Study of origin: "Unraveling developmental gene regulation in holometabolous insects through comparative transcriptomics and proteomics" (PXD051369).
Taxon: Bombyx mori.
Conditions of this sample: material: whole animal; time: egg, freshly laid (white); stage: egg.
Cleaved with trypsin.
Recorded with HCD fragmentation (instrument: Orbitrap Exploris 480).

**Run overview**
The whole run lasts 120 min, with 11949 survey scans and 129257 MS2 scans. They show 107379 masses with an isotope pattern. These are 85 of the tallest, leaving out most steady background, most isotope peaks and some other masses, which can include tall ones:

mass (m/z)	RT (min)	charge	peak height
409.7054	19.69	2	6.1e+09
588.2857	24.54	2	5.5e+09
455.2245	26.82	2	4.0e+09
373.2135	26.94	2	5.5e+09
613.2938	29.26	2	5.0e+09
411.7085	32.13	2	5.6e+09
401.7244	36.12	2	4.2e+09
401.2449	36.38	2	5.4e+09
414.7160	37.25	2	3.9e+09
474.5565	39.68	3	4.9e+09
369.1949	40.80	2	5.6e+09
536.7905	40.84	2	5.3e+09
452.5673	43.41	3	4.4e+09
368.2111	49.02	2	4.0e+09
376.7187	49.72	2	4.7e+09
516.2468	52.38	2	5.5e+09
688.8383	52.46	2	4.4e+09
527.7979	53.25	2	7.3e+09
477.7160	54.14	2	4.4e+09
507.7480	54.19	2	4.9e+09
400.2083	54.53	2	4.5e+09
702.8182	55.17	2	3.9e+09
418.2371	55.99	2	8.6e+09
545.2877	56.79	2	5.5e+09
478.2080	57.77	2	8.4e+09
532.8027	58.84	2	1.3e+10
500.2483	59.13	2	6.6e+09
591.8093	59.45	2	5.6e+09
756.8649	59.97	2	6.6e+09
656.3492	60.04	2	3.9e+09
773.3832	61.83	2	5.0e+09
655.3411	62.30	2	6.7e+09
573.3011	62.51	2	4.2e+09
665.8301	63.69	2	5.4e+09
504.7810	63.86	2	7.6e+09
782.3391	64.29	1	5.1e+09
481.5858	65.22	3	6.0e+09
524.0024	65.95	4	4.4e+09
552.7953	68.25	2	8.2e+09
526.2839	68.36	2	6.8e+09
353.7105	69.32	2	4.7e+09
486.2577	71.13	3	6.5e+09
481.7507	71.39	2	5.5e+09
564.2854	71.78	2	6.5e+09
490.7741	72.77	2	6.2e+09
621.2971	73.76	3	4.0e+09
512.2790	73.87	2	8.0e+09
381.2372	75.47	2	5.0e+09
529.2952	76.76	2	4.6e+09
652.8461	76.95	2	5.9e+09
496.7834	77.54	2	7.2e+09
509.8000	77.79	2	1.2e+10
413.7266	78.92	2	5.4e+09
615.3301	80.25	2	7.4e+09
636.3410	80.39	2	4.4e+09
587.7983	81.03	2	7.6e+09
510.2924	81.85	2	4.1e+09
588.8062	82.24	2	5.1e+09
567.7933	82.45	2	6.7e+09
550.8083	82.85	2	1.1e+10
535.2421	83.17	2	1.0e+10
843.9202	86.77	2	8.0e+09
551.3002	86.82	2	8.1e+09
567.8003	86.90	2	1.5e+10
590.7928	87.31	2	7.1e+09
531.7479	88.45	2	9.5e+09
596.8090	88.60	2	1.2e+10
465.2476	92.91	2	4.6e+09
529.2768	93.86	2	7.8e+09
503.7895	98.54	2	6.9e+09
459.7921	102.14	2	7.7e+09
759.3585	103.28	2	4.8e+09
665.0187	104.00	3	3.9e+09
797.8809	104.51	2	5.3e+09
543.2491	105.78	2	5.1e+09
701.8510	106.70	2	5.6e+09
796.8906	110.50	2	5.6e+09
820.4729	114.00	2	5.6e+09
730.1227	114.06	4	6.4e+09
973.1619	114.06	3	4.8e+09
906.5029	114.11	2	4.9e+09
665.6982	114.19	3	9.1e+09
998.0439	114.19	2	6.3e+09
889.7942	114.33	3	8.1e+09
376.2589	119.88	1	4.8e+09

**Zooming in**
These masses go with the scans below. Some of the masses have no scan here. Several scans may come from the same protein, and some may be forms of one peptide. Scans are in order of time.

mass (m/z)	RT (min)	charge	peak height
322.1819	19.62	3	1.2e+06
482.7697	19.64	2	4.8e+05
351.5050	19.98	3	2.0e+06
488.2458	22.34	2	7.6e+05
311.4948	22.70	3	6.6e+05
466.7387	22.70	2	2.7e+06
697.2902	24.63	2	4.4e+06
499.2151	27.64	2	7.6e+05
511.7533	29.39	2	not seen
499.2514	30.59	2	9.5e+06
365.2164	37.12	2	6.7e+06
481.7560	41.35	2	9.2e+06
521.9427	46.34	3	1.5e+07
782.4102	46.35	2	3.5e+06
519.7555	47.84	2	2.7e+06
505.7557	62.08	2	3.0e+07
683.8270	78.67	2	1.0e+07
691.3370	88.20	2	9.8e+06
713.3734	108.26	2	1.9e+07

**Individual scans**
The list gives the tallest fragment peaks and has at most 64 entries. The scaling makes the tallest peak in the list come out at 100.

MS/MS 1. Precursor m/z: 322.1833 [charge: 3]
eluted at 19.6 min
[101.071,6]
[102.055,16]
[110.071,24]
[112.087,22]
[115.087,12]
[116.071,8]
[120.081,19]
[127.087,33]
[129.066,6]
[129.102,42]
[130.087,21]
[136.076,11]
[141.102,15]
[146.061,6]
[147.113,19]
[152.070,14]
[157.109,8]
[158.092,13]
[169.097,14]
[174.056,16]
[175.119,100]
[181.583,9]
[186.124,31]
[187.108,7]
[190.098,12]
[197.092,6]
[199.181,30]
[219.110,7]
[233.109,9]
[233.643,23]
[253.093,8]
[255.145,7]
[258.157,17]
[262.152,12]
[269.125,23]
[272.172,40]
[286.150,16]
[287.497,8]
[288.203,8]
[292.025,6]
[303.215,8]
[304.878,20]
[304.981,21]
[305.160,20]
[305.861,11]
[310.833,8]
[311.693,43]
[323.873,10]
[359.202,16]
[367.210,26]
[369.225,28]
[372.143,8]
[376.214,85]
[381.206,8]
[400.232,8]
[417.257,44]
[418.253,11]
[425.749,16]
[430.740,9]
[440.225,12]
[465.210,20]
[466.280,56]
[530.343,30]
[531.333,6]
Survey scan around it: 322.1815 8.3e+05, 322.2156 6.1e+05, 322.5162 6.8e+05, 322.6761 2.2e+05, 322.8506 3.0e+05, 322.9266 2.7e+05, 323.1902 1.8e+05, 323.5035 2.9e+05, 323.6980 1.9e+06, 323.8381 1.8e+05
Best candidate: NVERPPPR - 0.99
From: Vasa intronic protein (101741313, H9JB09)
Interpreted peaks:
102.055: Imm-E
112.087: Imm-R-NH3
157.109: y1-H2O
158.092: y1-NH3
175.119: y1
186.124: a2
197.092: b2-NH3
233.643: y4++
255.145: y2-NH3
272.172: y2
311.693: y5++
367.210: y6-H2O++
369.225: y3
376.214: y6++
425.749: y7++
466.280: y4

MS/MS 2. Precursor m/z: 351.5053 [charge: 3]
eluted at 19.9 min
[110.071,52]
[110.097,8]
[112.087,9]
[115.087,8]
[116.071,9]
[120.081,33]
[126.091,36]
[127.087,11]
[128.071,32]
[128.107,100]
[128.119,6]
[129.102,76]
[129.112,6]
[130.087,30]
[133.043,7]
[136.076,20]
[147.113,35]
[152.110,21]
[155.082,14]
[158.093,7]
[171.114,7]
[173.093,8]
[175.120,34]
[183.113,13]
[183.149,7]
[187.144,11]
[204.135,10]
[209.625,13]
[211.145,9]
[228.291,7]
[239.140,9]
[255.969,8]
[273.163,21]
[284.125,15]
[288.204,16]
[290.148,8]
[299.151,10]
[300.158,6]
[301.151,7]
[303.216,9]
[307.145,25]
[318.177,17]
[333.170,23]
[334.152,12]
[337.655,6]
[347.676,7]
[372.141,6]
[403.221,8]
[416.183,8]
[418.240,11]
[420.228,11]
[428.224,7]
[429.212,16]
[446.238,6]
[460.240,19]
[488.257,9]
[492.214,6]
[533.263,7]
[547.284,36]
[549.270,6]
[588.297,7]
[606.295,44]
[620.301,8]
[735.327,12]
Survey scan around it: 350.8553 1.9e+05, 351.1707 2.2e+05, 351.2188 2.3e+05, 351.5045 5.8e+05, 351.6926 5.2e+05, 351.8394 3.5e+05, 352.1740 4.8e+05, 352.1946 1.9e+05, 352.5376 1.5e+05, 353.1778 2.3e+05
Best candidate: KM(ox)TEEDKR - 0.25
From: Catenin alpha (A0A8R2LXS7), if the peptide is right
Interpreted peaks:
112.087: Imm-R-NH3
129.112: Imm-R
152.110: y2++
158.093: y1-NH3
175.120: y1
209.625: y3++
303.216: y2
418.240: y3
547.284: y4

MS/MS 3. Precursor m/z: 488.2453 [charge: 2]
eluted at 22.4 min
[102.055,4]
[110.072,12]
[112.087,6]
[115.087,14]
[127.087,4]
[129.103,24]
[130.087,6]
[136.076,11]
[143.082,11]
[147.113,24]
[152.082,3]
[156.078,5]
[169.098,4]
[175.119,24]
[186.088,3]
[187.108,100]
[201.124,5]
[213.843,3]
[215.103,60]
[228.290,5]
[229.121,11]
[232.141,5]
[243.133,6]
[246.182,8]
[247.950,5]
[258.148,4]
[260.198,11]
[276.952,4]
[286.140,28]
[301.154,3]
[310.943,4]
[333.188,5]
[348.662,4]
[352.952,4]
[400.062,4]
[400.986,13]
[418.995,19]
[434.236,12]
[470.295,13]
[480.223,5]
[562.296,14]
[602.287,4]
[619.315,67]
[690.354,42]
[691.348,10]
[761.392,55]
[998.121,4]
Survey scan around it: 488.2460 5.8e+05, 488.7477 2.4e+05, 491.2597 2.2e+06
Best candidate: DVAAGGATGTR - 0.95
From: Kelch-like protein diablo (A0A8R2R1C1)
Interpreted peaks:
112.087: Imm-R-NH3
115.087: internal AA-CO
143.082: internal AA
175.119: y1
186.088: internal AGG
187.108: a2
215.103: b2
258.148: a3
286.140: b3
301.154: y7-H2O++
333.188: y3
434.236: y4
562.296: y6
602.287: y7-NH3
619.315: y7
690.354: y8
761.392: y9

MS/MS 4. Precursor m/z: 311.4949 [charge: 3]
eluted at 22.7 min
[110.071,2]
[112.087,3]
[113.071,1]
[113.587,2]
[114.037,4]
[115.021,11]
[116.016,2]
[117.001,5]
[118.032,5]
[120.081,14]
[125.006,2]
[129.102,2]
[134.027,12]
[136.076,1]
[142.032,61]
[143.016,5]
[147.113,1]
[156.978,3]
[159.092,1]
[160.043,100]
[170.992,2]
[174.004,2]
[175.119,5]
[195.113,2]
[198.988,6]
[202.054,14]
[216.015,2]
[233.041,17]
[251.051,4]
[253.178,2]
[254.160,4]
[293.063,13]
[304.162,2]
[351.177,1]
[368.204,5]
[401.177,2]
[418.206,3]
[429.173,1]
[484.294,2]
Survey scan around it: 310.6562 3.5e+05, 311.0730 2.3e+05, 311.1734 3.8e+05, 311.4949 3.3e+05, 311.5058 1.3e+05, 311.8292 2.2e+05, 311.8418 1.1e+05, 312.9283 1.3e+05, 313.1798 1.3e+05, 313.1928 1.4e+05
Best candidate: RPNFNER - 0.90
From: Vasa intronic protein (101741313, H9JB09)
Interpreted peaks:
112.087: Imm-R-NH3
120.081: Imm-F
175.119: y1
254.160: b2
304.162: y2
351.177: b3-NH3
368.204: b3
401.177: y3-NH3
418.206: y3

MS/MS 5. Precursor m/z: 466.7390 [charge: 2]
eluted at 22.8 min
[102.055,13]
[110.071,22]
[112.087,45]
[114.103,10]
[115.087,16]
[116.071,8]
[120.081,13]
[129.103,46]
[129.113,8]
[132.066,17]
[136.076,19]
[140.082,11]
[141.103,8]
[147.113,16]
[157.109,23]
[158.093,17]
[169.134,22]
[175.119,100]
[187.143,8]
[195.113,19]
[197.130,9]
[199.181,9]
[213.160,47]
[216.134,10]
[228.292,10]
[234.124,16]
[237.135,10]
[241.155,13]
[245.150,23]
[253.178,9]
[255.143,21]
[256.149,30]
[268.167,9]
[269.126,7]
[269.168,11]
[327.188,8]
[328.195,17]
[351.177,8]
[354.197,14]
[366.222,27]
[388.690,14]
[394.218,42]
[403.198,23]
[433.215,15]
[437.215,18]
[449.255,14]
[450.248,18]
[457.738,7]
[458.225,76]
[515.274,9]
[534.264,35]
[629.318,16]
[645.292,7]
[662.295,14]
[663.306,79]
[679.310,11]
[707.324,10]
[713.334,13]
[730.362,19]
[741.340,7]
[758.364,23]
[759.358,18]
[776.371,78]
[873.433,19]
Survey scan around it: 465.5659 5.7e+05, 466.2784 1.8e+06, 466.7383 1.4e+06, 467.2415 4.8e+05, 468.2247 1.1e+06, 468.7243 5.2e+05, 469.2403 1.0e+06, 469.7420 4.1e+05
Best candidate: RPNFNER - 0.99
From: Vasa intronic protein (101741313, H9JB09)
Interpreted peaks:
102.055: Imm-E
112.087: Imm-R-NH3
120.081: Imm-F
129.113: a1
157.109: y1-H2O
158.093: y1-NH3
175.119: y1
237.135: b2-NH3
351.177: b3-NH3
388.690: y6++
457.738: parent-H2O++
458.225: parent-NH3++
515.274: b4
629.318: b5
662.295: y5-NH3
679.310: y5
730.362: a6
741.340: b6-NH3
758.364: b6
776.371: y6

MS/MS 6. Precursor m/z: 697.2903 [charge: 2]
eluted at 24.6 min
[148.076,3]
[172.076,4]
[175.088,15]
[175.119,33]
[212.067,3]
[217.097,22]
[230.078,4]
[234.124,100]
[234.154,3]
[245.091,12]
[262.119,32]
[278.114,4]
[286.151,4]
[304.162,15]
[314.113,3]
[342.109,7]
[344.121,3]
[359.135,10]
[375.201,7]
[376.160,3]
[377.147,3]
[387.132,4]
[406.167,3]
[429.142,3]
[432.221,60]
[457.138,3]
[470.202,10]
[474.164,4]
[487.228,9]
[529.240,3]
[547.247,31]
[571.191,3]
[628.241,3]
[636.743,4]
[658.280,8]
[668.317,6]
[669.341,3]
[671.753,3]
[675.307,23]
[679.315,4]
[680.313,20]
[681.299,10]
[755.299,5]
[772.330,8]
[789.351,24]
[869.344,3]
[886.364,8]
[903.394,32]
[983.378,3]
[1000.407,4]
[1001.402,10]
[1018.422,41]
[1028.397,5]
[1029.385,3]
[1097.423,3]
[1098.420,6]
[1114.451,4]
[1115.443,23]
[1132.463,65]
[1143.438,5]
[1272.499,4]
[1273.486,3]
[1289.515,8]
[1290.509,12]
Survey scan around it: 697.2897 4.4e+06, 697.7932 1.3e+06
Best candidate: NFNDNNQDGAER - 0.99
From: Vasa intronic protein (101741313, H9JB09)
Interpreted peaks:
175.119: y1
230.078: internal ND
234.124: a2
245.091: b2-NH3
262.119: b2
286.151: y2-H2O
304.162: y2
344.121: internal NDN
359.135: b3-NH3
375.201: y3
376.160: b3
377.147: internal FND
432.221: y4
474.164: b4-NH3
529.240: y5-H2O
547.247: y5
658.280: y6-NH3
675.307: y6
772.330: y7-NH3
789.351: y7
886.364: y8-NH3
903.394: y8
1000.407: y9-H2O
1001.402: y9-NH3
1018.422: y9
1114.451: y10-H2O
1115.443: y10-NH3
1132.463: y10

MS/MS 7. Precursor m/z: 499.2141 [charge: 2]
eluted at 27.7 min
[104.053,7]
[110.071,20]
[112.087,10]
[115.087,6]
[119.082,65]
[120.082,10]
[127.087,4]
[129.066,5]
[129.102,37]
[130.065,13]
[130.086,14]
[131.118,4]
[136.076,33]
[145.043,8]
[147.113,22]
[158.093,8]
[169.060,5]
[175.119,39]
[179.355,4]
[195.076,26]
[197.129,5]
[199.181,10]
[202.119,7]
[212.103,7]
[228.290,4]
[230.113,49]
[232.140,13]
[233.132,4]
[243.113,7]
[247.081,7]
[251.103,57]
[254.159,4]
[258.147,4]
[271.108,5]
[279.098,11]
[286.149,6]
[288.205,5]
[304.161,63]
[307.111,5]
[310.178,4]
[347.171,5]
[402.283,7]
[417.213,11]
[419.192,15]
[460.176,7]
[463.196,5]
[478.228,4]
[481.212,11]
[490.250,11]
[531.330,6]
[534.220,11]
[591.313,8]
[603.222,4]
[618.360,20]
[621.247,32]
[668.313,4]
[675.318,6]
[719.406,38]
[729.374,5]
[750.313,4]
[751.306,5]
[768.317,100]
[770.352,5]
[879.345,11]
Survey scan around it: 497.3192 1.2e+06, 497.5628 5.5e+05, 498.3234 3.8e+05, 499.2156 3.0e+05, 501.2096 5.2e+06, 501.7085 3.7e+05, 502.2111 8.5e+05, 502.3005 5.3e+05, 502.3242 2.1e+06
Best candidate: TQFSDDER - 0.98
From: Coactosin-like protein (A0A8R2M3N9)
Interpreted peaks:
112.087: Imm-R-NH3
120.082: Imm-F
158.093: y1-NH3
175.119: y1
202.119: a2
212.103: b2-H2O
230.113: b2
286.149: y2-H2O
304.161: y2
419.192: y3
534.220: y4
621.247: y5
750.313: y6-H2O
768.317: y6
879.345: y7-NH3

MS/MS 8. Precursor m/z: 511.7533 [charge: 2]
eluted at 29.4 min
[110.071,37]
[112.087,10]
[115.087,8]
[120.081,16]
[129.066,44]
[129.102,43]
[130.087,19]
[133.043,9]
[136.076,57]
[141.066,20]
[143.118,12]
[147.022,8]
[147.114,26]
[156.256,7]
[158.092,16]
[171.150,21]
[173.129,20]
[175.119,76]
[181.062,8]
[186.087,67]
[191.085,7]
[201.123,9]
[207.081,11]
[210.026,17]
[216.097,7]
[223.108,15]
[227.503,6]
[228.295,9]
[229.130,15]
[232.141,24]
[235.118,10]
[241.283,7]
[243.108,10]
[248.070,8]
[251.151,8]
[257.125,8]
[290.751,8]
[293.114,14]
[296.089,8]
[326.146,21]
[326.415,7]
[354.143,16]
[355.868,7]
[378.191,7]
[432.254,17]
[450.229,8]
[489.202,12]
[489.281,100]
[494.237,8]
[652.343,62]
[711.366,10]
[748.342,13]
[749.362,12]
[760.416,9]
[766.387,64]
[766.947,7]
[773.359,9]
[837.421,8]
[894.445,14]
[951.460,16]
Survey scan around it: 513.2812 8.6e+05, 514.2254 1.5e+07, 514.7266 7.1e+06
Best candidate: AGGANYGTGVR - 0.99
From: Coactosin-like protein (A0A8R2M3N9)
Interpreted peaks:
112.087: Imm-R-NH3
129.066: b2
136.076: Imm-Y
158.092: a3
175.119: y1
186.087: b3
216.097: internal GTG
229.130: a4
243.108: internal GAN
257.125: b4
354.143: b5-NH3
432.254: y4
489.281: y5
652.343: y6
749.362: y7-NH3
766.387: y7
837.421: y8
894.445: y9
951.460: y10

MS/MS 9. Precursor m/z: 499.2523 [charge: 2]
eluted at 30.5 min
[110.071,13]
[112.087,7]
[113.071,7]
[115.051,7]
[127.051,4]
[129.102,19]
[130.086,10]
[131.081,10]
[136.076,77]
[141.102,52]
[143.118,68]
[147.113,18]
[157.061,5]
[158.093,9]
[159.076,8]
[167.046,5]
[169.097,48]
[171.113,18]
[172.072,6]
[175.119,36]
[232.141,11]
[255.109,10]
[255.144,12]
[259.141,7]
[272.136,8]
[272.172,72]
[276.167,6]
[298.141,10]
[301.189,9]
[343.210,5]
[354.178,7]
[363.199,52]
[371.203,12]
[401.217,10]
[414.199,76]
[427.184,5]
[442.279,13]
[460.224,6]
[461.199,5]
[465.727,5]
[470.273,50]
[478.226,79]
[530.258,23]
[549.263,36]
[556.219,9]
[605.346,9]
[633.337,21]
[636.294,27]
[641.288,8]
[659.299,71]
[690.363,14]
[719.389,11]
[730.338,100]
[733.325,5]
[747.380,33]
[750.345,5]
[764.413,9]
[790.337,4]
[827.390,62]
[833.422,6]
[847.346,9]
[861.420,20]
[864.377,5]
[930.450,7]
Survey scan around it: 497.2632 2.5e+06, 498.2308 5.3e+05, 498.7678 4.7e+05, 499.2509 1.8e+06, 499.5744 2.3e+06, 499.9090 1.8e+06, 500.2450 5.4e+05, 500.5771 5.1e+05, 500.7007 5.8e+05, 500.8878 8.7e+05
Best candidate: AVPAEEEPR - 0.99
From: Vasa intronic protein (101741313, H9JB09)
Interpreted peaks:
112.087: Imm-R-NH3
141.102: internal PA-CO
143.118: a2
158.093: y1-NH3
169.097: internal PA
171.113: b2
175.119: y1
255.144: y2-NH3
272.172: y2
298.141: internal PAE
401.217: y3
414.199: y7++
427.184: internal PAEE
530.258: y4
641.288: y5-H2O
659.299: y5
730.338: y6
827.390: y7
Apparently also in the isolation window: DRVVYGGNSADSTR (3+, m/z 499.57): b2 272.136, y2 276.167, y3 363.199, b3 371.203, b4 470.273, y4 478.226, y5 549.263, b5 633.337, y6 636.294, b6 690.363, b7 747.380, b8 861.420, y9 864.377

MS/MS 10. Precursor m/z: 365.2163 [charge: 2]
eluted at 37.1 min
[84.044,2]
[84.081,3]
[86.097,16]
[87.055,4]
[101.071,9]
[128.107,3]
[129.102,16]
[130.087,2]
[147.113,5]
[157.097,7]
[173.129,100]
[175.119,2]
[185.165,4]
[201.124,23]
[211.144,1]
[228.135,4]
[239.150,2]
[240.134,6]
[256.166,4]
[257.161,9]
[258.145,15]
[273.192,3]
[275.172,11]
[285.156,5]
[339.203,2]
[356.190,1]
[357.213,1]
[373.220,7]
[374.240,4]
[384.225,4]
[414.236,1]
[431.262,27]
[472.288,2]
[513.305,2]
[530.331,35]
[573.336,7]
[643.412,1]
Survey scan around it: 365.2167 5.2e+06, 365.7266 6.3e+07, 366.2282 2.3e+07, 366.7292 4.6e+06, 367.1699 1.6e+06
Best candidate: GVTVPTR - 0.60
From: Vasa intronic protein (101741313, H9JB09), if the peptide is right
Interpreted peaks:
129.102: a2
157.097: b2
175.119: y1
228.135: y4-NH3++
240.134: b3-H2O
258.145: b3
339.203: b4-H2O
356.190: y3-NH3
357.213: b4
373.220: y3
472.288: y4
573.336: y5

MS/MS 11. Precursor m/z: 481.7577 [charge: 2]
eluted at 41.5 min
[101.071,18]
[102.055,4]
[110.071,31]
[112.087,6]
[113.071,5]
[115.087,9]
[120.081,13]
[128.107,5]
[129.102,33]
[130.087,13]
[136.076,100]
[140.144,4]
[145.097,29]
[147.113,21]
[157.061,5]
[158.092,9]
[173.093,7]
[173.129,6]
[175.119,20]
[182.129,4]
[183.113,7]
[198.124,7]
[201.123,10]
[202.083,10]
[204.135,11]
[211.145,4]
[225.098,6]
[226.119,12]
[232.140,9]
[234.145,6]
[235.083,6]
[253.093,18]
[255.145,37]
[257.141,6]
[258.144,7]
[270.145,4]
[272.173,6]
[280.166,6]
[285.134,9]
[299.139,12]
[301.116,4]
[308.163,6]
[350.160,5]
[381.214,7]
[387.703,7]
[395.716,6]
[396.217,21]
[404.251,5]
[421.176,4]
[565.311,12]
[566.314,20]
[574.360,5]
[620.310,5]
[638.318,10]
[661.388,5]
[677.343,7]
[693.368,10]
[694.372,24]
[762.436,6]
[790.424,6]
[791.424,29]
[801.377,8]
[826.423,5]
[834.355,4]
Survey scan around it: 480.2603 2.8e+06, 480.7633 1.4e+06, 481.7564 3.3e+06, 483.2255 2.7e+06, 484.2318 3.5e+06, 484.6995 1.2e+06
Best candidate: TAPQYNLR - 0.99
From: Vasa intronic protein (101741313, H9JB09)
Interpreted peaks:
101.071: Imm-Q
112.087: Imm-R-NH3
136.076: Imm-Y
145.097: a2
158.092: y1-NH3
173.093: b2
175.119: y1
270.145: b3
395.716: y6++
565.311: y4
693.368: y5
790.424: y6

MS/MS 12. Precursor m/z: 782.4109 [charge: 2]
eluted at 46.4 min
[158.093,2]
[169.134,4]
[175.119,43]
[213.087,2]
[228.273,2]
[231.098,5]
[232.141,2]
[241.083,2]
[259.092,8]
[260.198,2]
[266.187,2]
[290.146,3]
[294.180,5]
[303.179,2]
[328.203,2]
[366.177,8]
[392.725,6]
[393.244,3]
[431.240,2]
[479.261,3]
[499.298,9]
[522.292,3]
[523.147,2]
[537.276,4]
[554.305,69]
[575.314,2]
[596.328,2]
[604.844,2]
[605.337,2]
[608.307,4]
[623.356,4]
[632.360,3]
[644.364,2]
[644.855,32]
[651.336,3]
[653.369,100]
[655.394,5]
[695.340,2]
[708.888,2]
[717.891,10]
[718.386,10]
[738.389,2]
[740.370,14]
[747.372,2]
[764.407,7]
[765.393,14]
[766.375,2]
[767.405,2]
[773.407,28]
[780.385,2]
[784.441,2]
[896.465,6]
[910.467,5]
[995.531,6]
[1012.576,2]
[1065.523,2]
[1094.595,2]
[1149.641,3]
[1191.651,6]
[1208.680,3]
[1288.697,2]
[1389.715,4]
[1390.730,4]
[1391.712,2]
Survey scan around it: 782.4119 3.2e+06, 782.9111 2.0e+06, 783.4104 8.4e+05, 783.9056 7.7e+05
Best candidate: EEPPVVEERPVQR - 0.99
From: Vasa intronic protein (101741313, H9JB09)
Interpreted peaks:
158.093: y1-NH3
175.119: y1
231.098: a2
241.083: b2-H2O
259.092: b2
294.180: internal PPV
303.179: y2
392.725: y6++
499.298: y4
522.292: internal PPVVE
596.328: y10-NH3++
604.844: y10++
644.364: y11-H2O++
644.855: y11-NH3++
651.336: b6
653.369: y11++
655.394: y5
708.888: y12-H2O++
717.891: y12++
718.386: y12++ M+1
773.407: parent-H2O++
780.385: b7
784.441: y6
896.465: y7-NH3
995.531: y8-NH3
1065.523: b9
1094.595: y9-NH3
1191.651: y10-NH3
1208.680: y10
1288.697: y11-NH3
1389.715: b12
1390.730: b12 M+1

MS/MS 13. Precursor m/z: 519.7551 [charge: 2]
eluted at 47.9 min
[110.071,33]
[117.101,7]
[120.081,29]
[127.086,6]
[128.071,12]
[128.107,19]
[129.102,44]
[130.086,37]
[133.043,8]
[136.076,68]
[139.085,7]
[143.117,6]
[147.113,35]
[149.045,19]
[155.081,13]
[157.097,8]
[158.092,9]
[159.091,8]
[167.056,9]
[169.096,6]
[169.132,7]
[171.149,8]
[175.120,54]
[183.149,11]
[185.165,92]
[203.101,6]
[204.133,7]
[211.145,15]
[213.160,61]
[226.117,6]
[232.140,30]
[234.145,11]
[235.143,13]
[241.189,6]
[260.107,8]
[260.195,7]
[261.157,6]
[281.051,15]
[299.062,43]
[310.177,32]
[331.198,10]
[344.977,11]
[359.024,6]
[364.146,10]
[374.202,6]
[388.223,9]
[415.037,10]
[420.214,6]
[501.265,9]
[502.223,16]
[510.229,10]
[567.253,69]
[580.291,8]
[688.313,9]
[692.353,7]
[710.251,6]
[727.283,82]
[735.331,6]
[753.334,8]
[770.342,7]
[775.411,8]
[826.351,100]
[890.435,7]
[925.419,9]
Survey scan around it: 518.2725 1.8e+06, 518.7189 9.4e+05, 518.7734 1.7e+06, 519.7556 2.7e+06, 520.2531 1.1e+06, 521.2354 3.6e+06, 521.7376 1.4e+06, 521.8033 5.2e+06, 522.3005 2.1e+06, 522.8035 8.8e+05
Best candidate: LVVC(cam)GGYDR - 0.99
From: Kelch-like protein diablo (A0A8R2R1C1)
Interpreted peaks:
133.043: Imm-C(cam)
136.076: Imm-Y
158.092: y1-NH3
175.120: y1
185.165: a2
213.160: b2
260.107: internal VC(cam)
364.146: y6++
510.229: y4
567.253: y5
710.251: y6-NH3
727.283: y6
826.351: y7
925.419: y8

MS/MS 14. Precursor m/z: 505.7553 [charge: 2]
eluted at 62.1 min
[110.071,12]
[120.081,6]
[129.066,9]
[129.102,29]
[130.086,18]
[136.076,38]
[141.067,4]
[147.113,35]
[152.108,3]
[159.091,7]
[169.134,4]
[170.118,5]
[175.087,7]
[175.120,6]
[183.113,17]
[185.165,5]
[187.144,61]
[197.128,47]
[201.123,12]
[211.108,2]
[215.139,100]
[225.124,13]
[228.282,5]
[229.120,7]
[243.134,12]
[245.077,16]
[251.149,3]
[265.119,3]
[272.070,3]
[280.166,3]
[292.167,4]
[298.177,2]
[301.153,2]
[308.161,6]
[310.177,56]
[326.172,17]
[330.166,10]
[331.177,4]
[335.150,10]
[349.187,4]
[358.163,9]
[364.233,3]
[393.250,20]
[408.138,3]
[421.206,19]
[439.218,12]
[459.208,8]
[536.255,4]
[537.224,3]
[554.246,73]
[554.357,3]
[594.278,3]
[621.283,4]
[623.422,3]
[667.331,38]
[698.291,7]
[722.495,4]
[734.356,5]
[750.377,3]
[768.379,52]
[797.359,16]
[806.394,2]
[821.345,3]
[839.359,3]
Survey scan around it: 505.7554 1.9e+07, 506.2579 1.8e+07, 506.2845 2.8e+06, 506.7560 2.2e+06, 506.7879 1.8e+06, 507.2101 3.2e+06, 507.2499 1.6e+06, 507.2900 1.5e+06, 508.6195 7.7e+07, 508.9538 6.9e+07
Best candidate: ELTLDEYK - 0.99
From: Vasa intronic protein (101741313, H9JB09)
Interpreted peaks:
129.102: y1-H2O
130.086: y1-NH3
136.076: Imm-Y
147.113: y1
201.123: internal LD-CO
215.139: a2
225.124: b2-H2O
229.120: internal LD
243.134: b2
245.077: internal DE
292.167: y2-H2O
310.177: y2
326.172: b3-H2O
330.166: internal TLD
358.163: internal LDE
408.138: internal DEY
421.206: y3-H2O
439.218: y3
459.208: internal TLDE
537.224: y4-NH3
554.246: y4
667.331: y5
768.379: y6

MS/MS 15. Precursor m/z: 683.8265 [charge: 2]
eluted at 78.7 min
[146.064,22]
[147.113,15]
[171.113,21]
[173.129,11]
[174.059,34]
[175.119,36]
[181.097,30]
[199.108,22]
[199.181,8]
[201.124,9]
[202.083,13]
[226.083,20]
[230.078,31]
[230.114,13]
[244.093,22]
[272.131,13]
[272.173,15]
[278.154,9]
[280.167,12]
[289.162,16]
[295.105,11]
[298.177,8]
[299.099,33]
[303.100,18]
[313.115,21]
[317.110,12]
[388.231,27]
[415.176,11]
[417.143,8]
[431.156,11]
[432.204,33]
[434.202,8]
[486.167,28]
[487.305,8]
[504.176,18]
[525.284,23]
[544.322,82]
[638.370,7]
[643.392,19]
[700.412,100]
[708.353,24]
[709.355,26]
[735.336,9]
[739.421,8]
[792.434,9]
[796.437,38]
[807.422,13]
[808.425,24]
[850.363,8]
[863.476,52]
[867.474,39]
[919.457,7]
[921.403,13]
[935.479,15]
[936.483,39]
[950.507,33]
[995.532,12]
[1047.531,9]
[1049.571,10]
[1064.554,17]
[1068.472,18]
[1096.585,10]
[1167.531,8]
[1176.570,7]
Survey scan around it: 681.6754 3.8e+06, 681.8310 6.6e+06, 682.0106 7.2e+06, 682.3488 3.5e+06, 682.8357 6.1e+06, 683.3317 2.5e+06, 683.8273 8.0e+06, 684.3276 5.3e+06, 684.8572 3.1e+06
Best candidate: (ac)-MENSYGVGVVNR - 0.99
From: Vasa intronic protein (101741313, H9JB09)
Interpreted peaks:
146.064: a1
174.059: b1
175.119: y1
202.083: internal NS
226.083: internal EN-H2O
244.093: internal EN
289.162: y2
303.100: b2
388.231: y3
417.143: b3
486.167: b4-H2O
487.305: y4
504.176: b4
544.322: y5
643.392: y6
700.412: y7
863.476: y8
950.507: y9
1047.531: y10-NH3
1064.554: y10
1176.570: y11-NH3
Apparently also in the isolation window: NDSIQVYIPC(cam)R (2+, m/z 682.83): b2 230.078, b3 317.110, y3 432.204, y5 708.353, y6 807.422, y7 935.479

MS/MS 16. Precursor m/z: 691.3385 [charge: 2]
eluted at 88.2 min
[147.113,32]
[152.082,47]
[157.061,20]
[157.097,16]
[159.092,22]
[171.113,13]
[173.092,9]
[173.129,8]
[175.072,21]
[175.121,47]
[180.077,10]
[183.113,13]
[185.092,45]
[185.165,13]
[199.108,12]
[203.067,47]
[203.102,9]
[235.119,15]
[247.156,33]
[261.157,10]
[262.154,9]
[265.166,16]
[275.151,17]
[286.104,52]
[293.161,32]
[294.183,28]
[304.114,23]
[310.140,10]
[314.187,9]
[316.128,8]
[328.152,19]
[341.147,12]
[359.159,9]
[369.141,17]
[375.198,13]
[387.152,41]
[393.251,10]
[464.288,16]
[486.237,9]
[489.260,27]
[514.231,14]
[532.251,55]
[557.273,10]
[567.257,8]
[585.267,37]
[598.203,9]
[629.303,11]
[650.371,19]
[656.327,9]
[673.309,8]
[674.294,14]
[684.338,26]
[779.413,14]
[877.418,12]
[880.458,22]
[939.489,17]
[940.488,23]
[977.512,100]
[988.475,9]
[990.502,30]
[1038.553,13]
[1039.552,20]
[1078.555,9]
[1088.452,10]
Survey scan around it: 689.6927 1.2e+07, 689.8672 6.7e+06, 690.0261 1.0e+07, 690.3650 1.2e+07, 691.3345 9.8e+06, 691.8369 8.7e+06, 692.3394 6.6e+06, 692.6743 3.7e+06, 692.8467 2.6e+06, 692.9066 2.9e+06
Best candidate: SDTTPTEWAVFK - 0.99
From: Coactosin-like protein (A0A8R2M3N9)
Interpreted peaks:
147.113: y1
159.092: Imm-W
175.072: a2
203.067: b2
286.104: b3-H2O
294.183: y2
304.114: b3
310.140: internal PTE-H2O
328.152: internal PTE
387.152: b4-H2O
393.251: y3
464.288: y4
486.237: internal EWAV
489.260: y8++
514.231: internal PTEW
585.267: internal PTEWA
650.371: y5
684.338: internal PTEWAV
779.413: y6
880.458: y7
977.512: y8
1078.555: y9

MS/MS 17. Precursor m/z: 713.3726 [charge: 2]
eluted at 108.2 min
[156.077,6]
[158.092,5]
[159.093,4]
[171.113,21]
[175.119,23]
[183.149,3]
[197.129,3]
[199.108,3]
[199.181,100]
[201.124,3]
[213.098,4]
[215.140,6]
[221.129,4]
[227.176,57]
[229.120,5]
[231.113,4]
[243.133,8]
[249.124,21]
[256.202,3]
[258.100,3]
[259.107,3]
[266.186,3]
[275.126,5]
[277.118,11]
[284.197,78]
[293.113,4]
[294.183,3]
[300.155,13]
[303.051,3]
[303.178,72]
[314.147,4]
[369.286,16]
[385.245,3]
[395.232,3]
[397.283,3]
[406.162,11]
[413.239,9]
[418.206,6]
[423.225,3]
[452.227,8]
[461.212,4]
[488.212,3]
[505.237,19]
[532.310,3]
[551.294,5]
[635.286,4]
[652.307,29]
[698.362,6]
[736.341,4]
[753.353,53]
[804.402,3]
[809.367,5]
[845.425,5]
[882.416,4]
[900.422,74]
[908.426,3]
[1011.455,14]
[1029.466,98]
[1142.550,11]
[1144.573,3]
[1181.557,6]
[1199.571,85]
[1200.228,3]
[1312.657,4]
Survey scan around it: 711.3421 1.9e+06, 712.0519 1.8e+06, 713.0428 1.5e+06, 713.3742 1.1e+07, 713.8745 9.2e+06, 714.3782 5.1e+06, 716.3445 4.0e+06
Best candidate: LLGIEFTFSDGAR - 0.99
From: Vasa intronic protein (101741313, H9JB09)
Interpreted peaks:
158.092: y1-NH3
171.113: internal LG
175.119: y1
199.181: a2
215.140: internal IE-CO
221.129: internal FT-CO
227.176: b2
231.113: internal FT-H2O
243.133: internal IE
249.124: internal FT
256.202: a3
259.107: internal EF-H2O
266.186: b3-H2O
277.118: internal EF
284.197: b3
300.155: internal GIE
303.178: y3
369.286: a4
397.283: b4
413.239: internal LGIE
418.206: y4
488.212: y5-NH3
505.237: y5
635.286: y6-NH3
652.307: y6
753.353: y7
882.416: y8-H2O
900.422: y8
1011.455: y9-H2O
1029.466: y9
1142.550: y10
1181.557: y11-H2O
1199.571: y11
1312.657: y12

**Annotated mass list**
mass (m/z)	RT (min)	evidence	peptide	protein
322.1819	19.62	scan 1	NVERPPPR	Vasa intronic protein (H9JB09)
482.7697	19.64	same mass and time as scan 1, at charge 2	NVERPPPR	Vasa intronic protein (H9JB09)
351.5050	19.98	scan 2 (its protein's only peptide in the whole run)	KM(ox)TEEDKR (only a guess)	Catenin alpha (A0A8R2LXS7), if the peptide is right (rests on one peptide)
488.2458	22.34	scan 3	DVAAGGATGTR	Kelch-like protein diablo (A0A8R2R1C1)
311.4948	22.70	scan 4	RPNFNER	Vasa intronic protein (H9JB09)
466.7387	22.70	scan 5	RPNFNER	Vasa intronic protein (H9JB09)
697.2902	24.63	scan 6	NFNDNNQDGAER	Vasa intronic protein (H9JB09)
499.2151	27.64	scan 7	TQFSDDER	Coactosin-like protein (A0A8R2M3N9)
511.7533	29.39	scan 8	AGGANYGTGVR	Coactosin-like protein (A0A8R2M3N9)
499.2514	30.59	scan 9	AVPAEEEPR	Vasa intronic protein (H9JB09)
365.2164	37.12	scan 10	GVTVPTR (uncertain)	Vasa intronic protein (H9JB09), if the peptide is right
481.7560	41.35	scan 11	TAPQYNLR	Vasa intronic protein (H9JB09)
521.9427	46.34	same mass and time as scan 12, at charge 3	EEPPVVEERPVQR	Vasa intronic protein (H9JB09)
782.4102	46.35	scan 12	EEPPVVEERPVQR	Vasa intronic protein (H9JB09)
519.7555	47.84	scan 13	LVVC(cam)GGYDR	Kelch-like protein diablo (A0A8R2R1C1)
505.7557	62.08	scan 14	ELTLDEYK	Vasa intronic protein (H9JB09)
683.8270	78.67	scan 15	(ac)-MENSYGVGVVNR	Vasa intronic protein (H9JB09)
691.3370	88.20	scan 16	SDTTPTEWAVFK	Coactosin-like protein (A0A8R2M3N9)
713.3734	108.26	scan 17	LLGIEFTFSDGAR	Vasa intronic protein (H9JB09)

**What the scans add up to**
- Scans 1, 4, 5, 6, 9, 11, 12, 14, 15 and 17: 9 peptides of Vasa intronic protein (101741313, H9JB09). These scans cover residues 1-12, 96-103, 132-138, 140-151, 244-260, 268-275, 325-337 and 359-371 of its 389 residues. Scan 10 may belong here too.
- Scans 3 and 13: 2 peptides of Kelch-like protein diablo (A0A8R2R1C1). These scans cover residues 350-360 and 394-402 of its 682 residues.
- Scans 7, 8 and 16: 3 peptides of Coactosin-like protein (A0A8R2M3N9). These scans cover residues 132-143, 163-170 and 245-255 of its 257 residues.